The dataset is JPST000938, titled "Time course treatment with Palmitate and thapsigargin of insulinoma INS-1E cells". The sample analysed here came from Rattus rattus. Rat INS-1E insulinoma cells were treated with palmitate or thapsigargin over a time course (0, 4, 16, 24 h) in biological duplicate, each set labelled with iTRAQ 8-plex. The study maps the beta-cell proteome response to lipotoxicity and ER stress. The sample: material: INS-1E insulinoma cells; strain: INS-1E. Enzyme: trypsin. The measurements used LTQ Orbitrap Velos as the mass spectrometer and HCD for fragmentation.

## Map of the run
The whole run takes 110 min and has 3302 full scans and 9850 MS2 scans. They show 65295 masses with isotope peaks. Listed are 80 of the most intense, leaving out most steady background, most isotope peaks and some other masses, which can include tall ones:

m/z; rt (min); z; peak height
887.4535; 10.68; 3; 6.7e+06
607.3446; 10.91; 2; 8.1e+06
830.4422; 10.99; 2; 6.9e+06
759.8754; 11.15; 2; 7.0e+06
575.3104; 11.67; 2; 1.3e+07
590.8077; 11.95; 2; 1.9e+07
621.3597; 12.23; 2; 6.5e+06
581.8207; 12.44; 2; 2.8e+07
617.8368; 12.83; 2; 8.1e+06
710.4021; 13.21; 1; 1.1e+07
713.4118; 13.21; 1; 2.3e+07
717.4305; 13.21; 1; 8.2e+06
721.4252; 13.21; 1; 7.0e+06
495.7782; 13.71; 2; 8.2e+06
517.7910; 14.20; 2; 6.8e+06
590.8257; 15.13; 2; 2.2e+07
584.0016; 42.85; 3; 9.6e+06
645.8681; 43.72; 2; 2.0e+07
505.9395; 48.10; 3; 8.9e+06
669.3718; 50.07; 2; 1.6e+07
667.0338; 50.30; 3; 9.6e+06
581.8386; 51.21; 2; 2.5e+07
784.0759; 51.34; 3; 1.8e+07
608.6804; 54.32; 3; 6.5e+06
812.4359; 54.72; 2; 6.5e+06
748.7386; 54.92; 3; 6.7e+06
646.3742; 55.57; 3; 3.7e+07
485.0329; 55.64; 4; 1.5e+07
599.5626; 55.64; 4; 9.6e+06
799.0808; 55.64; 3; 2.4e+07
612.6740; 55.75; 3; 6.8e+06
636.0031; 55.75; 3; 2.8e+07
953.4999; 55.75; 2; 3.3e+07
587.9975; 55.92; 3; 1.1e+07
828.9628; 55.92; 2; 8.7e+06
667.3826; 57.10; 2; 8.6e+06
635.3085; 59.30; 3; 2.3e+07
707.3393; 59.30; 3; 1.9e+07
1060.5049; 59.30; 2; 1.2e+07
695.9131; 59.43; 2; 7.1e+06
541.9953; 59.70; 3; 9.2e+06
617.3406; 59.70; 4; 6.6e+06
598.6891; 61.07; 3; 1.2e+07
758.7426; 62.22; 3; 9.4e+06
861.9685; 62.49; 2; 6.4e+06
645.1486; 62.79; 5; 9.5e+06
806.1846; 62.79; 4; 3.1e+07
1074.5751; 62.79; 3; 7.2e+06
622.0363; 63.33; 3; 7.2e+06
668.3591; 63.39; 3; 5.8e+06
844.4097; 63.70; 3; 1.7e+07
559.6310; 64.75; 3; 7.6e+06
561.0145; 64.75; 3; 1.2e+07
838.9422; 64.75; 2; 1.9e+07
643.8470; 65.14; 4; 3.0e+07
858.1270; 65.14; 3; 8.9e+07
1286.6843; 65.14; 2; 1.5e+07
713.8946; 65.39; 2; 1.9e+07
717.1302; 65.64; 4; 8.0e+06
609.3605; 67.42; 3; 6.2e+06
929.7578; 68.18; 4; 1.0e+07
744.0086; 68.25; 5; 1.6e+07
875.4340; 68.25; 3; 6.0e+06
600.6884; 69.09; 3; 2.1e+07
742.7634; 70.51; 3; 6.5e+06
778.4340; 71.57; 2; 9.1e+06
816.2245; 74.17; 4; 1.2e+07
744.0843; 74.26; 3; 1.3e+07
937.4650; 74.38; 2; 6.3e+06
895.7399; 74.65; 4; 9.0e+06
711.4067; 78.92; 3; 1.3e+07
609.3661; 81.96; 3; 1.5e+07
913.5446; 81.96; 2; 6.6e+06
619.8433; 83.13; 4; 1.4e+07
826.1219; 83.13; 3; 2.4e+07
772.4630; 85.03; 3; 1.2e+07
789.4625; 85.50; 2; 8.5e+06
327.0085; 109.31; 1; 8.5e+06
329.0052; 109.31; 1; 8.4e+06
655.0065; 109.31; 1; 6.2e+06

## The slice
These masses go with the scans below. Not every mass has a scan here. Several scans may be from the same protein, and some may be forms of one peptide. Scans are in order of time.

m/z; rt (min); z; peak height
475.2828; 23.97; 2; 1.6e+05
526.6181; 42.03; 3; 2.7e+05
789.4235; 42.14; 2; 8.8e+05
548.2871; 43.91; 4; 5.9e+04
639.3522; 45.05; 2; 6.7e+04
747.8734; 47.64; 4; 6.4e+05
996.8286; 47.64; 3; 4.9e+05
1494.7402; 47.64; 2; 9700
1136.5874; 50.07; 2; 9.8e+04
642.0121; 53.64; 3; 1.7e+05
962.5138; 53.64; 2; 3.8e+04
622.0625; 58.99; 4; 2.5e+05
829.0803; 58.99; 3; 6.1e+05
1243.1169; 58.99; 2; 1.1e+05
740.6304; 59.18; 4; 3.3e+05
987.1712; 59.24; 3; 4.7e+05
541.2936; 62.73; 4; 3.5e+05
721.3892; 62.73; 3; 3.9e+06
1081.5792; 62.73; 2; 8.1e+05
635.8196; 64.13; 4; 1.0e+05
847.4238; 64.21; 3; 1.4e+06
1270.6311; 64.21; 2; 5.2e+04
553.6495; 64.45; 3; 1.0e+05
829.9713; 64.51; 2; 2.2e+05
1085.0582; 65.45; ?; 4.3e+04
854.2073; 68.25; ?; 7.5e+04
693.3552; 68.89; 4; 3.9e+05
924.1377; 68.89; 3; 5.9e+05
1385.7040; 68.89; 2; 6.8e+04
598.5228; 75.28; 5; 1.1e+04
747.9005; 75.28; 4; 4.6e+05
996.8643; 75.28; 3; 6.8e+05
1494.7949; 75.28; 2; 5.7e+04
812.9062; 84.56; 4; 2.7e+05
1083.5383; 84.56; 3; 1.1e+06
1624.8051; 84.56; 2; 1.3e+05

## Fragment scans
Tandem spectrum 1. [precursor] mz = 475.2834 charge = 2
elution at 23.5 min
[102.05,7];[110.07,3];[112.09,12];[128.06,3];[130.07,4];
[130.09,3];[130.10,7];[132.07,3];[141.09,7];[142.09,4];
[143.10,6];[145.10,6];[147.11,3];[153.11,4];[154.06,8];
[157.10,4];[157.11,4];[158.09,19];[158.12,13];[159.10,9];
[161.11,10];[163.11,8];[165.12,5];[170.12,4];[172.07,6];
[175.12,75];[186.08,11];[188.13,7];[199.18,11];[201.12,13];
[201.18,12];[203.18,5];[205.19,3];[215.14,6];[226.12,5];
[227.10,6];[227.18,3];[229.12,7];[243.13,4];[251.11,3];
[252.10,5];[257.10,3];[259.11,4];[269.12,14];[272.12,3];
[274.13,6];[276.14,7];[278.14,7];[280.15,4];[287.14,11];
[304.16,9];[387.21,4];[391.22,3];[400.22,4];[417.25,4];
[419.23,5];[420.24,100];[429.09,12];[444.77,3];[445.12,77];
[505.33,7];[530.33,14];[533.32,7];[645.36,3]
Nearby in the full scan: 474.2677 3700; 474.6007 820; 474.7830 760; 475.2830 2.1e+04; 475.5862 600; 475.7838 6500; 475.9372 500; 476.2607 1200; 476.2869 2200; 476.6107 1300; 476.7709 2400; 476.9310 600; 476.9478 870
Peak assignments: no assignments
Plausible peptides: unidentified

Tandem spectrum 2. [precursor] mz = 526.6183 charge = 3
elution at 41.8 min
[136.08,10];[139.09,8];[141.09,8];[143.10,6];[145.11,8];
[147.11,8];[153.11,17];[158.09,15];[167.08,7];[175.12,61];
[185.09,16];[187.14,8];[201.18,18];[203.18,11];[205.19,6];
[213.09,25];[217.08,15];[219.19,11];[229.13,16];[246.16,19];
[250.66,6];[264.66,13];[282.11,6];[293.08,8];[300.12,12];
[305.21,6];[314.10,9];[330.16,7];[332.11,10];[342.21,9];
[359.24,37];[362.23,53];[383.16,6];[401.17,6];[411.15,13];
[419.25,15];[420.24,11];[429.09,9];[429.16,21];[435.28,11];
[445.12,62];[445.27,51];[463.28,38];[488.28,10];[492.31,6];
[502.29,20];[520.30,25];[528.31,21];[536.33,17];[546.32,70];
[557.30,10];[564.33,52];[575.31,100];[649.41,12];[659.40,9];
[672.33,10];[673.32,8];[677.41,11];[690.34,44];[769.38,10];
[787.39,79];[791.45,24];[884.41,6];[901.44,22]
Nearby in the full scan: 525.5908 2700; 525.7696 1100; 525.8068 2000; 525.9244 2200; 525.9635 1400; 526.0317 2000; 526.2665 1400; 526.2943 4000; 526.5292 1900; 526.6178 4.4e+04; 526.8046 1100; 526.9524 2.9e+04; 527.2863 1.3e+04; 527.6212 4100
Peak assignments: y1 +R (175.12), y2 +A (246.16), y3 +I (359.24), y4 +E (488.28), y5 +S (575.31), y6 +D (690.34), y7 +P (787.39), y8 +N (901.44), b1 +(itraq8)-G (362.23), b2 +T (463.28), b3 +T (564.33), b4 +L (677.41), b5 +N (791.45), y1-NH3 (158.09), y2-NH3 (229.13), y3-NH3 (342.21), y5-H2O (557.30), y6-H2O (672.33), y6-NH3 (673.32), y7-H2O (769.38), y8-NH3 (884.41), b2-H2O (445.27), b3-H2O (546.32), b4-H2O (659.40), a2 (435.28), a3 (536.33), a4 (649.41), internal-PD-CO (185.09), internal-PD (213.09), internal-SE (217.08), internal-PDS-H2O (282.11), internal-PDS (300.12), internal-DSE-H2O (314.10), internal-SEI (330.16), internal-DSE (332.11), internal-PDSE (429.16), whole tag (305.21)
Plausible peptides: {"(itraq8)-GTTLNPDSEIAR": "99%"}
From: Cell adhesion molecule CEACAM1 (Ceacam1, P16573, Rattus norvegicus)

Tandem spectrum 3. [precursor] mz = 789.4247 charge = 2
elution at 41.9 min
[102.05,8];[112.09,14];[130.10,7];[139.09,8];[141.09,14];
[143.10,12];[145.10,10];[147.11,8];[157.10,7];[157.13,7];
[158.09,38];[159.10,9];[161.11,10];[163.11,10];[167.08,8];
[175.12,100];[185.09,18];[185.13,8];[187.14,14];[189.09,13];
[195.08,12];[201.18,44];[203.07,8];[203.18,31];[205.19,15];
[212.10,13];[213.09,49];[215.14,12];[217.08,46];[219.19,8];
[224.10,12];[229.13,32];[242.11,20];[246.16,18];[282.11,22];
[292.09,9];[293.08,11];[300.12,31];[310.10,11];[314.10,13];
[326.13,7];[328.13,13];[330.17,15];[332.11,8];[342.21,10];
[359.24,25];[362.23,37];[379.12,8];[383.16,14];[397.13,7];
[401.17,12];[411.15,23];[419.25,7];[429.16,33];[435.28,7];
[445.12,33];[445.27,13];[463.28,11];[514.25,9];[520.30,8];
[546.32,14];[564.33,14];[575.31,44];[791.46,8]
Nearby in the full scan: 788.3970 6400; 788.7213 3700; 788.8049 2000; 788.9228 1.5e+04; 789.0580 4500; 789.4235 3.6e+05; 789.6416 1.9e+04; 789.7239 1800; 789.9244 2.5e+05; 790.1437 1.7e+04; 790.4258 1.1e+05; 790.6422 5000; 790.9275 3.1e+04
The same neutral mass as scan 2, in a different charge state and at about the same time. The peaks in common include that scan's b1, b2, b3, b5, y1, y2, y3 and y5.
Peak assignments: y1 +R (175.12), y2 +A (246.16), y3 +I (359.24), y5 +SE (575.31), b1 +(itraq8)-G (362.23), b2 +T (463.28), b3 +T (564.33), b5 +LN (791.46), y1-NH3 (158.09), y2-NH3 (229.13), y3-NH3 (342.21), b2-H2O (445.27), b3-H2O (546.32), a2 (435.28), internal-PDS-H2O (282.11), internal-PDS (300.12), internal-DSE-H2O (314.10), internal-SEI (330.17), internal-DSE (332.11), internal-PDSE (429.16), Imm-E (102.05), Imm-R-NH3 (112.09)
Plausible peptides: {"(itraq8)-GTTLNPDSEIAR": "80%", "(itraq8)-GTTPNLDSEIAR": "20%"}
From: Cell adhesion molecule CEACAM1 (Ceacam1, P16573, Rattus norvegicus), if the peptide is right

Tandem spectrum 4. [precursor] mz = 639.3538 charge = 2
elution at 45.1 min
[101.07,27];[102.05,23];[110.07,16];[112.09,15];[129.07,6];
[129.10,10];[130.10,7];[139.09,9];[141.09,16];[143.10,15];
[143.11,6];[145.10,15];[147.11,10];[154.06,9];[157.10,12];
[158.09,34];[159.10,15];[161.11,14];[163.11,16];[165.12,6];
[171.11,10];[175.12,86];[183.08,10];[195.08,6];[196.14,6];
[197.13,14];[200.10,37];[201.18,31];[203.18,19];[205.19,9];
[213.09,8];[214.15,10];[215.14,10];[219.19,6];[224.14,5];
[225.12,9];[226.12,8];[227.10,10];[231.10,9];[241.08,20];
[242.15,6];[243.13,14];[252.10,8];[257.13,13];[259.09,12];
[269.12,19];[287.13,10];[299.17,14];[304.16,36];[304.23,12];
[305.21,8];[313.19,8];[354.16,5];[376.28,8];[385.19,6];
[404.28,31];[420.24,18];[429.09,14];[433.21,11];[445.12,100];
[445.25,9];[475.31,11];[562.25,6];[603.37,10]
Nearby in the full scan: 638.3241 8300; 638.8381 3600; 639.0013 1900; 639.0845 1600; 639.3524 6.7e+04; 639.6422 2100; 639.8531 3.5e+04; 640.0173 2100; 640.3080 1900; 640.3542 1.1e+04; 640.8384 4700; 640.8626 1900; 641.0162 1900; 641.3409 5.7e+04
Peak assignments: y1 +R (175.12), y2 +E (304.16), y3 +E (433.21), y4 +E (562.25), b1 +(itraq8)-V (404.28), b2 +A (475.31), b3 +Q (603.37), y1-NH3 (158.09), y2-NH3 (287.13), a1 (376.28), internal-AQL (313.19), Imm-Q (101.07), Imm-E (102.05), Imm-R-NH3 (112.09), whole tag (305.21)
Plausible peptides: {"(itraq8)-VAQLEEER": "99%"}
From: Myosin heavy chain 14 (Myh14, A0A8I6A9A3, Rattus norvegicus)

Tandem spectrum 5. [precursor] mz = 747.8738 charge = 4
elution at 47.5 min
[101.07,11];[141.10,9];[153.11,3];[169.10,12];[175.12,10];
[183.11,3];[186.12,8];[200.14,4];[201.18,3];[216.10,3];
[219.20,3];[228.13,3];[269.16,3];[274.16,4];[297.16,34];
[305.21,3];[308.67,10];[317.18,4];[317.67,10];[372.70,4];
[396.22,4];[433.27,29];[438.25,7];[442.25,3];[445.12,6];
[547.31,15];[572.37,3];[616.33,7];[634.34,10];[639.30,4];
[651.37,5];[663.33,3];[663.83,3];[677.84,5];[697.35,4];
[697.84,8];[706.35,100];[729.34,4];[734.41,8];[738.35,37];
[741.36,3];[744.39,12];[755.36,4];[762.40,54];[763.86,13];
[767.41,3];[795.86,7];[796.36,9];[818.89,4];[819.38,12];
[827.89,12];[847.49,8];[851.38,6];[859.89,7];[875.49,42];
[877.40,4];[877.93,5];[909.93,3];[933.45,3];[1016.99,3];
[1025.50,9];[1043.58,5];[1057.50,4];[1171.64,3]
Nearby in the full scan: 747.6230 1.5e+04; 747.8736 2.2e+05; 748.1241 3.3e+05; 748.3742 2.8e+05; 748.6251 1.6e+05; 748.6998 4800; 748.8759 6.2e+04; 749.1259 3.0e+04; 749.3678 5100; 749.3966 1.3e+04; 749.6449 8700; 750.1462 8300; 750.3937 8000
Peak assignments: y1 +R (175.12), y4 +IQR (572.37), y12^2 (738.35), y13^2 +N(deam) (795.86), y14^2 +Q (859.89), y18^2 (1057.50), b1 +(itraq8)-Q (433.27), b2 +N (547.31), b3 +S (634.34), b4 +Q (762.40), b5 +L (875.49), b7 +PA (1043.58), b8 +Q (1171.64), y3-NH3 (442.25), y12-CH4SO^2 (706.35), y12-H2O^2 (729.34), y13-CH4SO^2 (763.86), y14-CH4SO^2 (827.89), y14-NH3^2 (851.38), y18-CH4SO^2 (1025.50), b3-H2O (616.33), b4-H2O (744.39), a4 (734.41), a5 (847.49), internal-PA-CO (141.10), internal-PA (169.10), internal-QV-CO (200.14), internal-SQ (216.10), internal-QV (228.13), internal-PAQ (297.16), internal-PAQV (396.22), internal-PAQVQN(deam) (639.30), Imm-Q (101.07), whole tag (305.21), y13^2 isotope (796.36)
Plausible peptides: {"(itraq8)-QNSQLPAQVQN(deam)GPSQEEM(ox)EIQRR": "90%"}
From: ENAH, actin regulator (Enah, A0A8I6GMP8, Rattus norvegicus)

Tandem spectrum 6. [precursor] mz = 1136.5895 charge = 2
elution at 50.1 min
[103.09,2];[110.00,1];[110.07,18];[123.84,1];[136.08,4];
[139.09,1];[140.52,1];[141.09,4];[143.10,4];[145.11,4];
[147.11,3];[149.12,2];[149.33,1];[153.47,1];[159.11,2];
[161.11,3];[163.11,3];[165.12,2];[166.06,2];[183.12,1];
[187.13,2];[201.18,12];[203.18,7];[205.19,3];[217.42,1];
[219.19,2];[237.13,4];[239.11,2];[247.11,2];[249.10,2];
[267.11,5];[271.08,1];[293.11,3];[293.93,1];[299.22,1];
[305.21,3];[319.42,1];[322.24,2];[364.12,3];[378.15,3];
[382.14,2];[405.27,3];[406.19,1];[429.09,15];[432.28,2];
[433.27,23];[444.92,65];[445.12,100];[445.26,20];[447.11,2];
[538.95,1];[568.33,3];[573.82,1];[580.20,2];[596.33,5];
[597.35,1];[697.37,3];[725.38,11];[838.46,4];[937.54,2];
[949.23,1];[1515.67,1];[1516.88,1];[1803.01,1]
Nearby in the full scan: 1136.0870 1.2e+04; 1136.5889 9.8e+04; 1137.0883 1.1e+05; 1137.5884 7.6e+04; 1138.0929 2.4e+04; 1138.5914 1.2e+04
Peak assignments: no assignments
Plausible peptides: no reliable match

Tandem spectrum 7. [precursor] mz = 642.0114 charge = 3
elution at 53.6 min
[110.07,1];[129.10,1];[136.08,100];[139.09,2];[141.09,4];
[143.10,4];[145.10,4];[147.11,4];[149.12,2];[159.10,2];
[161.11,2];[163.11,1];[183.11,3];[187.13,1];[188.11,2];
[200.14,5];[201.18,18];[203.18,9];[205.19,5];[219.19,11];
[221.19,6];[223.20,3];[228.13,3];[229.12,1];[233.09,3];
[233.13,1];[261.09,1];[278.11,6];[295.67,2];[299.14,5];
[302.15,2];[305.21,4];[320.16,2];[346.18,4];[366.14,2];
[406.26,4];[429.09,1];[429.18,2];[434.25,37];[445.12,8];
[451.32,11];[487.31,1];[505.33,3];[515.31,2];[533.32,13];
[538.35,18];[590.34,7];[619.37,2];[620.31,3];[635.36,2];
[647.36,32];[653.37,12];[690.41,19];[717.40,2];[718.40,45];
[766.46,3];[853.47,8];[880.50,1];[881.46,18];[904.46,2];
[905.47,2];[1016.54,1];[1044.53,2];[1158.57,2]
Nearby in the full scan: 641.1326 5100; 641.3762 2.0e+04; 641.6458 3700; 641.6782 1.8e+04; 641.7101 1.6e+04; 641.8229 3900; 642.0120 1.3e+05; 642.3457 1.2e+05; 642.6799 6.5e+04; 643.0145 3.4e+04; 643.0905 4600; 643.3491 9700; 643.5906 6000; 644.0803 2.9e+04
Peak assignments: y1 +K(itraq8) (451.32), y2 +S (538.35), y3 +D (653.37), y4 +L (766.46), y5 +N (880.50), b1 +(itraq8)-E (434.25), b2 +V (533.32), b3 +G (590.34), b4 +G (647.36), b5 +A (718.40), b6 +Y (881.46), b7 +Y (1044.53), b8 +N (1158.57), y3-H2O (635.36), b2-H2O (515.31), a1 (406.26), a4 (619.37), a5 (690.41), a6 (853.47), a7 (1016.54), internal-NL-CO (200.14), internal-NL (228.13), internal-LD (229.12), internal-YN (278.11), Imm-Y (136.08), whole tag (305.21)
Plausible peptides: {"(itraq8)-EVGGAYYNLDSK(itraq8)": "99%"}
From: Josephin-1 (Josd1, Q5BJY4, Rattus norvegicus)

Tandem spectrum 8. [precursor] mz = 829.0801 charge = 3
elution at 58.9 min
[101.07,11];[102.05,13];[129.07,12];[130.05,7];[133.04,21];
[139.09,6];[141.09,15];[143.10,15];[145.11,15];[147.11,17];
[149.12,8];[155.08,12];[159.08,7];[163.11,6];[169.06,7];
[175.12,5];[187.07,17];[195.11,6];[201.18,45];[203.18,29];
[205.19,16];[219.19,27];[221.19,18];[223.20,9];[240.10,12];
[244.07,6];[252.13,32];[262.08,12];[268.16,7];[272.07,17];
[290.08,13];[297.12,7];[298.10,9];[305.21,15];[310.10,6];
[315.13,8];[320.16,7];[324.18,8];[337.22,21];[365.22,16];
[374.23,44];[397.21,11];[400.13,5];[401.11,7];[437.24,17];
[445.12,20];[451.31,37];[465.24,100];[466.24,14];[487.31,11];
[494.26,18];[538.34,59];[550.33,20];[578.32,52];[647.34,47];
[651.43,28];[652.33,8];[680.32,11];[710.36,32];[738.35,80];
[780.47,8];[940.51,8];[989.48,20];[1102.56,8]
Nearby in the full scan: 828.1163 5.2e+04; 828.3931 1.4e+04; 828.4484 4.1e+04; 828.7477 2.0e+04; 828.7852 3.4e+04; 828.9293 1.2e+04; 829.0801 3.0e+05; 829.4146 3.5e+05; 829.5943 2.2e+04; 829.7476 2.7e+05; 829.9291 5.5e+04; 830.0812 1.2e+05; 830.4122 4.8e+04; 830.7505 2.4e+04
Peak assignments: y1 +K(itraq8) (451.31), y2 +S (538.34), y3 +L (651.43), y4 +E (780.47), b1 +(itraq8)-C(cam) (465.24), b2 +I (578.32), b3 +C(cam) (738.35), b6 +PPG (989.48), b7 +L (1102.56), a1 (437.24), a2 (550.33), a3 (710.36), internal-PPG (252.13), internal-PGL (268.16), internal-GEQ-H2O (297.12), internal-GEQ (315.13), internal-PPGL (365.22), internal-PGLE (397.21), internal-PPGLE (494.26), Imm-Q (101.07), Imm-E (102.05), Imm-C(cam) (133.04), whole tag (305.21), b1 isotope (466.24)
Plausible peptides: {"(itraq8)-C(cam)IC(cam)PPGLEGEQC(cam)ELSK(itraq8)": "99%"}
From: Wnt inhibitory factor 1 (Wif1, Q6IN38, Rattus norvegicus)

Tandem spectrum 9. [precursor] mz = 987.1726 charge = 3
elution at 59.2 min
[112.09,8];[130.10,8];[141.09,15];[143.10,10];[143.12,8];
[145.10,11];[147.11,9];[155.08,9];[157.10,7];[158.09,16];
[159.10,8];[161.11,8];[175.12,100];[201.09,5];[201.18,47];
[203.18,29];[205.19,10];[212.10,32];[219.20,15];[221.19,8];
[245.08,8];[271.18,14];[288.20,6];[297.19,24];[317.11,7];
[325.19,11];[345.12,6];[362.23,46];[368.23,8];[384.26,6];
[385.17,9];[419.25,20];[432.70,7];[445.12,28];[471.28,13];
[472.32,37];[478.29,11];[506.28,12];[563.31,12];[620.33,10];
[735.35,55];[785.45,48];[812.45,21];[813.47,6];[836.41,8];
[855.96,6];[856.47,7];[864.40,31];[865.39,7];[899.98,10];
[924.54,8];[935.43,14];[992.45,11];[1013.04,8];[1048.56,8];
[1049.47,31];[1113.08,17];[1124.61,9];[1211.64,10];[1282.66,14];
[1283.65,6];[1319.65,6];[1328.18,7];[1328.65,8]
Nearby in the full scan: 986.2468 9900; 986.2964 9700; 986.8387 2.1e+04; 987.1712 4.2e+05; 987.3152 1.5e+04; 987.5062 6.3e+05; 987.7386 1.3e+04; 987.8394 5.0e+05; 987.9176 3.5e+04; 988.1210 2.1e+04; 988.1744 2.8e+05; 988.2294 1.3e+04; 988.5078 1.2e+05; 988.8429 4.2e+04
Peak assignments: y1 +R (175.12), y2 +L (288.20), y4 +AL (472.32), y7 +PSE (785.45), y8^2 +R (471.28), y16^2 (812.45), y17^2 +S (855.96), y21^2 (1013.04), y22^2 +A (1048.56), y23^2 +E (1113.08), b1 +(itraq8)-G (362.23), b2 +G (419.25), b3 +S (506.28), b4 +G (563.31), b5 +G (620.33), b6 +D (735.35), b7 +E (864.40), b8 +A (935.43), b9 +G (992.45), b10 +G (1049.47), y1-NH3 (158.09), y2-NH3 (271.18), y3-NH3 (384.26), y8-NH3 (924.54), y10-NH3 (1124.61), y11-NH3 (1211.64), y12-NH3 (1282.66), b27-NH3^2 (1328.18), a3 (478.29), a7 (836.41), internal-PG (155.08), internal-EA (201.09), internal-PGG (212.10), internal-DE (245.08), internal-SGGD (317.11), internal-PGGI (325.19), internal-PSEA (385.17), Imm-R-NH3 (112.09), y17^2 isotope (856.47), b7 isotope (865.39), y12-NH3 isotope (1283.65)
Plausible peptides: {"(itraq8)-GGSGGDEAGGISSPGGIASAERPSEALLR": "99%"}
From: A-kinase anchoring protein 17A (Akap17a, F1MAF2, Rattus norvegicus)

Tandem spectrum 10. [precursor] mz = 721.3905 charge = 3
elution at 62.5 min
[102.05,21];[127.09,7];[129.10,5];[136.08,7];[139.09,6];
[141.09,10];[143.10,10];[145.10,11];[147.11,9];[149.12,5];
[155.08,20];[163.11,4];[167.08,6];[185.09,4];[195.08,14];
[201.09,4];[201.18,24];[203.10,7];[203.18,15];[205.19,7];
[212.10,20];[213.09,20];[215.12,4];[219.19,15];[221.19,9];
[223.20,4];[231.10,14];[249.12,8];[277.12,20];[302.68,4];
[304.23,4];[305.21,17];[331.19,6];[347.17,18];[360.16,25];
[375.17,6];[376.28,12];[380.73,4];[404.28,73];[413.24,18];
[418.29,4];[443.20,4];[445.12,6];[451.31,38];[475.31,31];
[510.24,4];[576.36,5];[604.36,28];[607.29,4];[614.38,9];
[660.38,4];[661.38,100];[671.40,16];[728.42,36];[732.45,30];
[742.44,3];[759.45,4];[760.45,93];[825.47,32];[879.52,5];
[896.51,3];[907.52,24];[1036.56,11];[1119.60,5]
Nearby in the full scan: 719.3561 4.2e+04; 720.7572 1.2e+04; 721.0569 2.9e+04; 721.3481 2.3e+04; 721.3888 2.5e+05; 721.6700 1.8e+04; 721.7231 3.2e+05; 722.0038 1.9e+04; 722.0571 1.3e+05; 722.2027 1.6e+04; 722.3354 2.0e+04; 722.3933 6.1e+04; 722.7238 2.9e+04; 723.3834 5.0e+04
Peak assignments: y1 +K(itraq8) (451.31), y2 +Y (614.38), y3 +G (671.40), y4 +G (728.42), y5 +P (825.47), y5^2 (413.24), y6 +A (896.51), b1 +(itraq8)-V (404.28), b2 +A (475.31), b3 +E (604.36), b4 +G (661.38), b5 +V (760.45), b6 +F (907.52), b7 +E (1036.56), b5-H2O (742.44), b8-H2O (1119.60), a1 (376.28), a3 (576.36), a5 (732.45), a6 (879.52), internal-PG-CO (127.09), internal-PG (155.08), internal-AE (201.09), internal-ET-CO (203.10), internal-PGG (212.10), internal-ET-H2O (213.09), internal-ET (231.10), internal-FE-CO (249.12), internal-FE (277.12), internal-PGGY (375.17), Imm-E (102.05), Imm-Y (136.08), whole tag (305.21)
Plausible peptides: {"(itraq8)-VAEGVFETEAPGGYK(itraq8)": "99%"}
From: Glyoxalase domain-containing protein 4 (Glod4, Q5I0D1, Rattus norvegicus)

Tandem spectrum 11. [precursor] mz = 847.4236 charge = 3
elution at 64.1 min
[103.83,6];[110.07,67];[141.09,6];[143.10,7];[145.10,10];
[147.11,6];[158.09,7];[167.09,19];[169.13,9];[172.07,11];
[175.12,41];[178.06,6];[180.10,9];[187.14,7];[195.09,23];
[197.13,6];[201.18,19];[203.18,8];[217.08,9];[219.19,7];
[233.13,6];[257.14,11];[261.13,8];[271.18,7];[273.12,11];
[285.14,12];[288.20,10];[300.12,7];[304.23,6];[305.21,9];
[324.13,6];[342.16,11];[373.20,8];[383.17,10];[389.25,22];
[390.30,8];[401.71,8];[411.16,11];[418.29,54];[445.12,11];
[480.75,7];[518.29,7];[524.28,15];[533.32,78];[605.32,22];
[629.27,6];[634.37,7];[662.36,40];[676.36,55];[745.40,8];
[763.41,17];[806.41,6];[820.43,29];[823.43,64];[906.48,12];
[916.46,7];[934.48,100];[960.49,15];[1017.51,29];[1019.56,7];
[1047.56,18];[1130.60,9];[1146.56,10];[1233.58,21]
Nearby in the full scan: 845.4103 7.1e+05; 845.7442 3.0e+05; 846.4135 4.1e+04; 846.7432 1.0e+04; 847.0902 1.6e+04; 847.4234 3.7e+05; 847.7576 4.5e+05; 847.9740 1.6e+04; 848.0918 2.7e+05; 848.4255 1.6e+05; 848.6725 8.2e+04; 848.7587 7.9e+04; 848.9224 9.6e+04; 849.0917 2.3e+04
Peak assignments: y1 +R (175.12), y2 +I (288.20), y3 +T (389.25), y4 +E (518.29), y5 +S (605.32), y6 +A (676.36), y7 +F (823.43), y8 +H (960.49), y8^2 (480.75), y9 +G (1017.51), y10 +E (1146.56), y11 +S (1233.58), b1 +(itraq8)-L (418.29), b2 +D (533.32), b3 +E (662.36), b4 +T (763.41), b5 +G (820.43), b6 +N (934.48), b7 +L (1047.56), y1-NH3 (158.09), y2-NH3 (271.18), y7-NH3 (806.41), b4-H2O (745.40), b6-H2O (916.46), b8-CH4SO (1130.60), a1 (390.30), a3 (634.37), a6 (906.48), a7 (1019.56), internal-GH-CO (167.09), internal-GN (172.07), internal-GH (195.09), internal-SE (217.08), internal-LM(ox)-CO (233.13), internal-HF-CO (257.14), internal-LM(ox) (261.13), internal-TGN (273.12), internal-HF (285.14), internal-EGH (324.13), internal-GHF (342.16), internal-SEGH (411.16), Imm-H (110.07), whole tag (305.21)
Plausible peptides: {"(itraq8)-LDETGNLM(ox)ISEGHFASETIR": "99%"}
From: Spectrin alpha chain, non-erythrocytic 1 (Sptan1, P16086, Rattus norvegicus)

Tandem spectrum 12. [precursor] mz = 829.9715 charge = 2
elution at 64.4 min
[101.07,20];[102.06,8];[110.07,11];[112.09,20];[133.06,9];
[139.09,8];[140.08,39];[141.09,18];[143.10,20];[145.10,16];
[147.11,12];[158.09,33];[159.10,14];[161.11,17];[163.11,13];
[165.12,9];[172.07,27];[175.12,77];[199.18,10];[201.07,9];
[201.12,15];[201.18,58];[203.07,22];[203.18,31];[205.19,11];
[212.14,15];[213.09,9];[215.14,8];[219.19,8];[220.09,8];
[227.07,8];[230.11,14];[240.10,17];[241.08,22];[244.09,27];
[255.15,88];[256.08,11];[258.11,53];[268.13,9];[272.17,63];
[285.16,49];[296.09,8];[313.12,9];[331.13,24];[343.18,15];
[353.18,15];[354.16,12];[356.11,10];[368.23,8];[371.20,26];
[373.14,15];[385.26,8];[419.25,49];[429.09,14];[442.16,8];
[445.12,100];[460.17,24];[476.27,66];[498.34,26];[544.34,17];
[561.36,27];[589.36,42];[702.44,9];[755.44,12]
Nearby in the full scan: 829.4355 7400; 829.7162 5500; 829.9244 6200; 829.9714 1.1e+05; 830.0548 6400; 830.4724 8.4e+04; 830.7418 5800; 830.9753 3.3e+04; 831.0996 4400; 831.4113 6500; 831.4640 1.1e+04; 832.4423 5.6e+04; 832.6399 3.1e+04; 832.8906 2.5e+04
Peak assignments: y1 +R (175.12), y2 +P (272.17), y3 +L (385.26), y4 +L (498.34), y6 +QE (755.44), b1 +(itraq8)-N (419.25), b2 +G (476.27), b3 +L (589.36), b4 +I (702.44), y1-NH3 (158.09), y2-NH3 (255.15), y3-NH3 (368.23), a3 (561.36), internal-SDQ-H2O (313.12), internal-SDQ (331.13), internal-QEL-H2O (353.18), internal-QEL (371.20), internal-DQE (373.14), internal-SDQE (460.17), Imm-Q (101.07), Imm-E (102.06), Imm-R-NH3 (112.09)
Plausible peptides: {"(itraq8)-NGLISDQELLPR": "99%"}
From: Myotubularin related protein 10 (Mtmr10, G3V810, Rattus norvegicus)

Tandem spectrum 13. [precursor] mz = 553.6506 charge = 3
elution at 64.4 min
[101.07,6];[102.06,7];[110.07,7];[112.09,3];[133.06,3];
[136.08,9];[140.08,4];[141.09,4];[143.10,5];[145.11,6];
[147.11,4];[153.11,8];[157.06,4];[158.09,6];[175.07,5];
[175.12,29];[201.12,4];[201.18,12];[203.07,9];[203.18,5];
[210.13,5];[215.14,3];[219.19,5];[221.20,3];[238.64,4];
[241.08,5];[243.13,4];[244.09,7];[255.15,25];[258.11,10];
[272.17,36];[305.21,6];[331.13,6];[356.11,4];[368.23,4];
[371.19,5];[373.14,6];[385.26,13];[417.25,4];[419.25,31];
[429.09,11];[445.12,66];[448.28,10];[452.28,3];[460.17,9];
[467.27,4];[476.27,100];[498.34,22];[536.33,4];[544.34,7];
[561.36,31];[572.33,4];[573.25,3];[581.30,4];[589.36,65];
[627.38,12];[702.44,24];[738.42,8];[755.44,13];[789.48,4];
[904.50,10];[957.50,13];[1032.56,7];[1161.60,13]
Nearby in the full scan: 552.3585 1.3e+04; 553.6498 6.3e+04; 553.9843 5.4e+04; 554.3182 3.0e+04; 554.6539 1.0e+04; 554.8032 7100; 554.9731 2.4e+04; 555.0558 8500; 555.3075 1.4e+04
Same neutral mass as scan 12, in a different charge state and at about the same time. The peaks in common include scan 12's b2, b3, b4, y1, y2, y3, y4 and y6.
Peak assignments: y1 +R (175.12), y2 +P (272.17), y3 +L (385.26), y4 +L (498.34), y5 +E (627.38), y6 +Q (755.44), y8 +SD (957.50), b1 +(itraq8)-N (419.25), b2 +G (476.27), b3 +L (589.36), b4 +I (702.44), b5 +S (789.48), b6 +D (904.50), b7 +Q (1032.56), b8 +E (1161.60), y1-NH3 (158.09), y2-NH3 (255.15), y3-NH3 (368.23), y6-NH3 (738.42), b3-NH3 (572.33), a2 (448.28), a3 (561.36), internal-SD-CO (175.07), internal-IS (201.12), internal-SD (203.07), internal-EL-CO (215.14), internal-EL (243.13), internal-DQ (244.09), internal-QE (258.11), internal-SDQ (331.13), internal-QEL (371.19), internal-DQE (373.14), internal-SDQE (460.17), Imm-Q (101.07), Imm-E (102.06), Imm-R-NH3 (112.09), whole tag (305.21)
Plausible peptides: {"(itraq8)-NGLISDQELLPR": "99%"}
From: Myotubularin related protein 10 (Mtmr10, G3V810, Rattus norvegicus)

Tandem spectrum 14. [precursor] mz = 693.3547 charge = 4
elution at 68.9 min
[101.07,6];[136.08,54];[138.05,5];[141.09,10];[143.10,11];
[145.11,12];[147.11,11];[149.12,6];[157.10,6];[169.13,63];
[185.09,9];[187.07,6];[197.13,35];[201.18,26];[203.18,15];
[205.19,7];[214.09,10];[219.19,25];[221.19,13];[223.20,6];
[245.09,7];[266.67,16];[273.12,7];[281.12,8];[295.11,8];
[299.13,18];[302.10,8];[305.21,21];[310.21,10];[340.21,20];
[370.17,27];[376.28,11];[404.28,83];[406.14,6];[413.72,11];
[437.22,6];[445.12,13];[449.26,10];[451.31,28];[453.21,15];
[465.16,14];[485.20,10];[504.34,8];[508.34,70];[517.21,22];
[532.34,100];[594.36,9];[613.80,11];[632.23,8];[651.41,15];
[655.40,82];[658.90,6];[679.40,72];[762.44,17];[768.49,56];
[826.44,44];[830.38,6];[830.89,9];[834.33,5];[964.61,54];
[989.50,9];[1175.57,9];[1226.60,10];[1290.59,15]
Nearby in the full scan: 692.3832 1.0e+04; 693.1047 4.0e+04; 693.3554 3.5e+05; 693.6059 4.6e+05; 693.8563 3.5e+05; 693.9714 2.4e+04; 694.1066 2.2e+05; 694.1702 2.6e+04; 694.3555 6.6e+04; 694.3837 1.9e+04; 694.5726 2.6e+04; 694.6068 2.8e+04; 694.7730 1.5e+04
Peak assignments: y1 +K(itraq8) (451.31), y2 +G (508.34), y3 +F (655.40), y4 +I (768.49), y6 +PV (964.61), b1 +(itraq8)-V (404.28), b2 +Q (532.34), b3 +F (679.40), b4 +M(ox) (826.44), b5 +Y (989.50), b7 +GE (1175.57), b8 +D (1290.59), b4-CH4SO (762.44), b8-CH4SO (1226.60), a1 (376.28), a2 (504.34), a3 (651.41), internal-PS-CO (157.10), internal-PV-CO (169.13), internal-PS (185.09), internal-GE (187.07), internal-PV (197.13), internal-M(ox)P (245.09), internal-SNA (273.12), internal-PSN-H2O (281.12), internal-FM(ox) (295.11), internal-PSN (299.13), internal-GED (302.10), internal-PVI (310.21), internal-PSNA (370.17), internal-YGED (465.16), internal-PSNAM(ox) (517.21), Imm-Q (101.07), Imm-Y (136.08), whole tag (305.21)
Plausible peptides: {"(itraq8)-VQFM(ox)YGEDPSNAM(ox)PVIFGK(itraq8)": "99%"}
From: Dedicator of cytokinesis 7 (Dock7, A0A8I6ACL2, Rattus norvegicus)

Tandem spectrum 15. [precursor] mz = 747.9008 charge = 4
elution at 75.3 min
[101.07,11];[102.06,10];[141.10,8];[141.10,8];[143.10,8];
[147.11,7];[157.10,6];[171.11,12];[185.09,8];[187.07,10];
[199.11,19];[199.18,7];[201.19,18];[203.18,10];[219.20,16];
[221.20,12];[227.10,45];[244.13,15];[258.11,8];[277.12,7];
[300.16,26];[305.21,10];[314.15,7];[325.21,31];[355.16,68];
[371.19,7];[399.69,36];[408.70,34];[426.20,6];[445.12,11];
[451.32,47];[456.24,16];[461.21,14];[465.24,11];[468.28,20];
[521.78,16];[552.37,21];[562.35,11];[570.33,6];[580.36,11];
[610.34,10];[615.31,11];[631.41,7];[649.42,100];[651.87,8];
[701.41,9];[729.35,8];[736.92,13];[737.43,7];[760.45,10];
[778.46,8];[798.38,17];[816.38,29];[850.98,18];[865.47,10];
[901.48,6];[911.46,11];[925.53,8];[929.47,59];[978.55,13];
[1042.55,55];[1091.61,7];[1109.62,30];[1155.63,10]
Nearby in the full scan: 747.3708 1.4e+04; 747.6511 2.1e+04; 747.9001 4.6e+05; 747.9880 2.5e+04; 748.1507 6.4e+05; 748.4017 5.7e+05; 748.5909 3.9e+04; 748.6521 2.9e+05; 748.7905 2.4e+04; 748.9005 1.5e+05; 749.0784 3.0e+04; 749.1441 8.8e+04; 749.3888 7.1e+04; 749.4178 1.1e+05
Peak assignments: y1 +K(itraq8) (451.32), y2 +T (552.37), y3 +P (649.42), y3^2 (325.21), y4 +E (778.46), y5 +F (925.53), y7 +PS (1109.62), b1 +(itraq8)-Y (468.28), b2 +M(ox) (615.31), b3 +N (729.35), b4 +S (816.38), b5 +L (929.47), b6 +L (1042.55), b7 +I (1155.63), y3-H2O (631.41), y4-H2O (760.45), y8-H2O^2 (610.34), b4-H2O (798.38), b5-CH4SO (865.47), b5-H2O (911.46), b6-CH4SO (978.55), a5 (901.48), internal-PS-CO (157.10), internal-IG (171.11), internal-PS (185.09), internal-GE (187.07), internal-PT (199.11), internal-PE (227.10), internal-EQ (258.11), internal-FE (277.12), internal-IGE (300.16), internal-PEQ (355.16), internal-GELA (371.19), internal-APEQ (426.20), internal-PSFE (461.21), Imm-Q (101.07), Imm-E (102.06), whole tag (305.21)
Plausible peptides: {"(itraq8)-YM(ox)NSLLIGELAPEQPSFEPTK(itraq8)": "99%"}
From: Acyl-CoA (8-3)-desaturase (Fads1, Q920R3, Rattus norvegicus)

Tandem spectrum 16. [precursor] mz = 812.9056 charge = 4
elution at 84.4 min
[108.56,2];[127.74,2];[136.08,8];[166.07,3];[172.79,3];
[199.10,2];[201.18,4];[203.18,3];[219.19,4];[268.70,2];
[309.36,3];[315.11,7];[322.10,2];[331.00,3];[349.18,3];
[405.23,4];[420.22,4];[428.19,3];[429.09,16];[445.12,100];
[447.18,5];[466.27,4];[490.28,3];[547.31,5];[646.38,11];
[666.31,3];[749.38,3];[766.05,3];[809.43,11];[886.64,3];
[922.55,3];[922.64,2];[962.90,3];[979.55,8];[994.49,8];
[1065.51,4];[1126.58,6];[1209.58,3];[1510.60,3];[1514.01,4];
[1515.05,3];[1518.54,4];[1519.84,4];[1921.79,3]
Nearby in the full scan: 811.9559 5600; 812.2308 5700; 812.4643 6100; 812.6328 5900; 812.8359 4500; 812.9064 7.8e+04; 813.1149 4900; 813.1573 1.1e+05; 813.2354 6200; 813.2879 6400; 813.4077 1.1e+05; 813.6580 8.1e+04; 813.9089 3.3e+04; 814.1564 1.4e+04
Peak assignments: y3 +SSR (349.18), y4 +A (420.22), y9 (994.49), y10 +A (1065.51), b2 +(itraq8)-GQ (490.28), b3 +G (547.31), b4 +V (646.38), b5 +Y (809.43), b7 +LG (979.55), b8 +M(ox) (1126.58), internal-PGC(cam) (315.11), internal-PGC(cam)L (428.19), internal-PAYD (447.18), Imm-Y (136.08)
Plausible peptides: {"(itraq8)-GQGVYLGM(ox)PGC(cam)LPAYDALAGQFIEASSR": "90%"}
From: Endoplasmic reticulum resident protein 29 (Erp29, P52555, Rattus norvegicus)

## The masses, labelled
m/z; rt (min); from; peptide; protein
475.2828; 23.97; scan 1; not assigned; -
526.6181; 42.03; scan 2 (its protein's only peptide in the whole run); (itraq8)-GTTLNPDSEIAR; Ceacam1 (rests on one peptide)
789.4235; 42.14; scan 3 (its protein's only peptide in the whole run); (itraq8)-GTTLNPDSEIAR (uncertain); Ceacam1, if the peptide is right (rests on one peptide)
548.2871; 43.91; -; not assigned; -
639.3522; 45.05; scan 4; (itraq8)-VAQLEEER; Myh14
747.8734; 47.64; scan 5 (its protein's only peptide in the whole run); (itraq8)-QNSQLPAQVQN(deam)GPSQEEM(ox)EIQRR; Enah (rests on one peptide)
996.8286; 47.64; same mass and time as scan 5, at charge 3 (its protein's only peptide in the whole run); (itraq8)-QNSQLPAQVQN(deam)GPSQEEM(ox)EIQRR; Enah (rests on one peptide)
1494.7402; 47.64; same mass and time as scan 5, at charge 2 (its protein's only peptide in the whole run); (itraq8)-QNSQLPAQVQN(deam)GPSQEEM(ox)EIQRR; Enah (rests on one peptide)
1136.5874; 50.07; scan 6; not assigned; -
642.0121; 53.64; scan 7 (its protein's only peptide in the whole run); (itraq8)-EVGGAYYNLDSK(itraq8); Josd1 (rests on one peptide)
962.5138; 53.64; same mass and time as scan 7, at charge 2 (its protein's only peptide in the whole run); (itraq8)-EVGGAYYNLDSK(itraq8); Josd1 (rests on one peptide)
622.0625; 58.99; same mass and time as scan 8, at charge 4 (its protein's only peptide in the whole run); (itraq8)-C(cam)IC(cam)PPGLEGEQC(cam)ELSK(itraq8); Wif1 (rests on one peptide)
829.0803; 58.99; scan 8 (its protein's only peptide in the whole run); (itraq8)-C(cam)IC(cam)PPGLEGEQC(cam)ELSK(itraq8); Wif1 (rests on one peptide)
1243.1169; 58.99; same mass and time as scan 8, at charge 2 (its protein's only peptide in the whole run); (itraq8)-C(cam)IC(cam)PPGLEGEQC(cam)ELSK(itraq8); Wif1 (rests on one peptide)
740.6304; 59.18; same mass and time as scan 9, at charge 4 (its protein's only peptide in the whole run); (itraq8)-GGSGGDEAGGISSPGGIASAERPSEALLR; Akap17a (rests on one peptide)
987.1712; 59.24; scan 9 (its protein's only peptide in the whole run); (itraq8)-GGSGGDEAGGISSPGGIASAERPSEALLR; Akap17a (rests on one peptide)
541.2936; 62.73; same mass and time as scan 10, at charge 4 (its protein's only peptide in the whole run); (itraq8)-VAEGVFETEAPGGYK(itraq8); Glod4 (rests on one peptide)
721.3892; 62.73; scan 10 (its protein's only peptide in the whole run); (itraq8)-VAEGVFETEAPGGYK(itraq8); Glod4 (rests on one peptide)
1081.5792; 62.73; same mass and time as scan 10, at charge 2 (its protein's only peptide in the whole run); (itraq8)-VAEGVFETEAPGGYK(itraq8); Glod4 (rests on one peptide)
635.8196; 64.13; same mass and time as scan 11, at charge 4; (itraq8)-LDETGNLM(ox)ISEGHFASETIR; Sptan1
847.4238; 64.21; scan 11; (itraq8)-LDETGNLM(ox)ISEGHFASETIR; Sptan1
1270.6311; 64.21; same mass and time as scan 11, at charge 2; (itraq8)-LDETGNLM(ox)ISEGHFASETIR; Sptan1
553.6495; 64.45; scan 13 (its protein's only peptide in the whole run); (itraq8)-NGLISDQELLPR; Mtmr10 (rests on one peptide)
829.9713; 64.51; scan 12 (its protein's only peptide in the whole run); (itraq8)-NGLISDQELLPR; Mtmr10 (rests on one peptide)
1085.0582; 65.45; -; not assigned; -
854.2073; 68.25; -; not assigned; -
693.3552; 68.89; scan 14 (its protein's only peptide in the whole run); (itraq8)-VQFM(ox)YGEDPSNAM(ox)PVIFGK(itraq8); Dock7 (rests on one peptide)
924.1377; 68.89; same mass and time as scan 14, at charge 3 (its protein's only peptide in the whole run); (itraq8)-VQFM(ox)YGEDPSNAM(ox)PVIFGK(itraq8); Dock7 (rests on one peptide)
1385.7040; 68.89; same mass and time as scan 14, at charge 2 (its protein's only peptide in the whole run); (itraq8)-VQFM(ox)YGEDPSNAM(ox)PVIFGK(itraq8); Dock7 (rests on one peptide)
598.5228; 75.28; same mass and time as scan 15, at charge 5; (itraq8)-YM(ox)NSLLIGELAPEQPSFEPTK(itraq8); Fads1
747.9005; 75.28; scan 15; (itraq8)-YM(ox)NSLLIGELAPEQPSFEPTK(itraq8); Fads1
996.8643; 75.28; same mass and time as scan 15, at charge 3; (itraq8)-YM(ox)NSLLIGELAPEQPSFEPTK(itraq8); Fads1
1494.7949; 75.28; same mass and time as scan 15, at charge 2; (itraq8)-YM(ox)NSLLIGELAPEQPSFEPTK(itraq8); Fads1
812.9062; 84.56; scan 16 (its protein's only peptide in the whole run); (itraq8)-GQGVYLGM(ox)PGC(cam)LPAYDALAGQFIEASSR; Erp29 (rests on one peptide)
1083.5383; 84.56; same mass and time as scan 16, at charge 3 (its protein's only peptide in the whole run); (itraq8)-GQGVYLGM(ox)PGC(cam)LPAYDALAGQFIEASSR; Erp29 (rests on one peptide)
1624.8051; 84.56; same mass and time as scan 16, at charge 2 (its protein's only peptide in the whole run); (itraq8)-GQGVYLGM(ox)PGC(cam)LPAYDALAGQFIEASSR; Erp29 (rests on one peptide)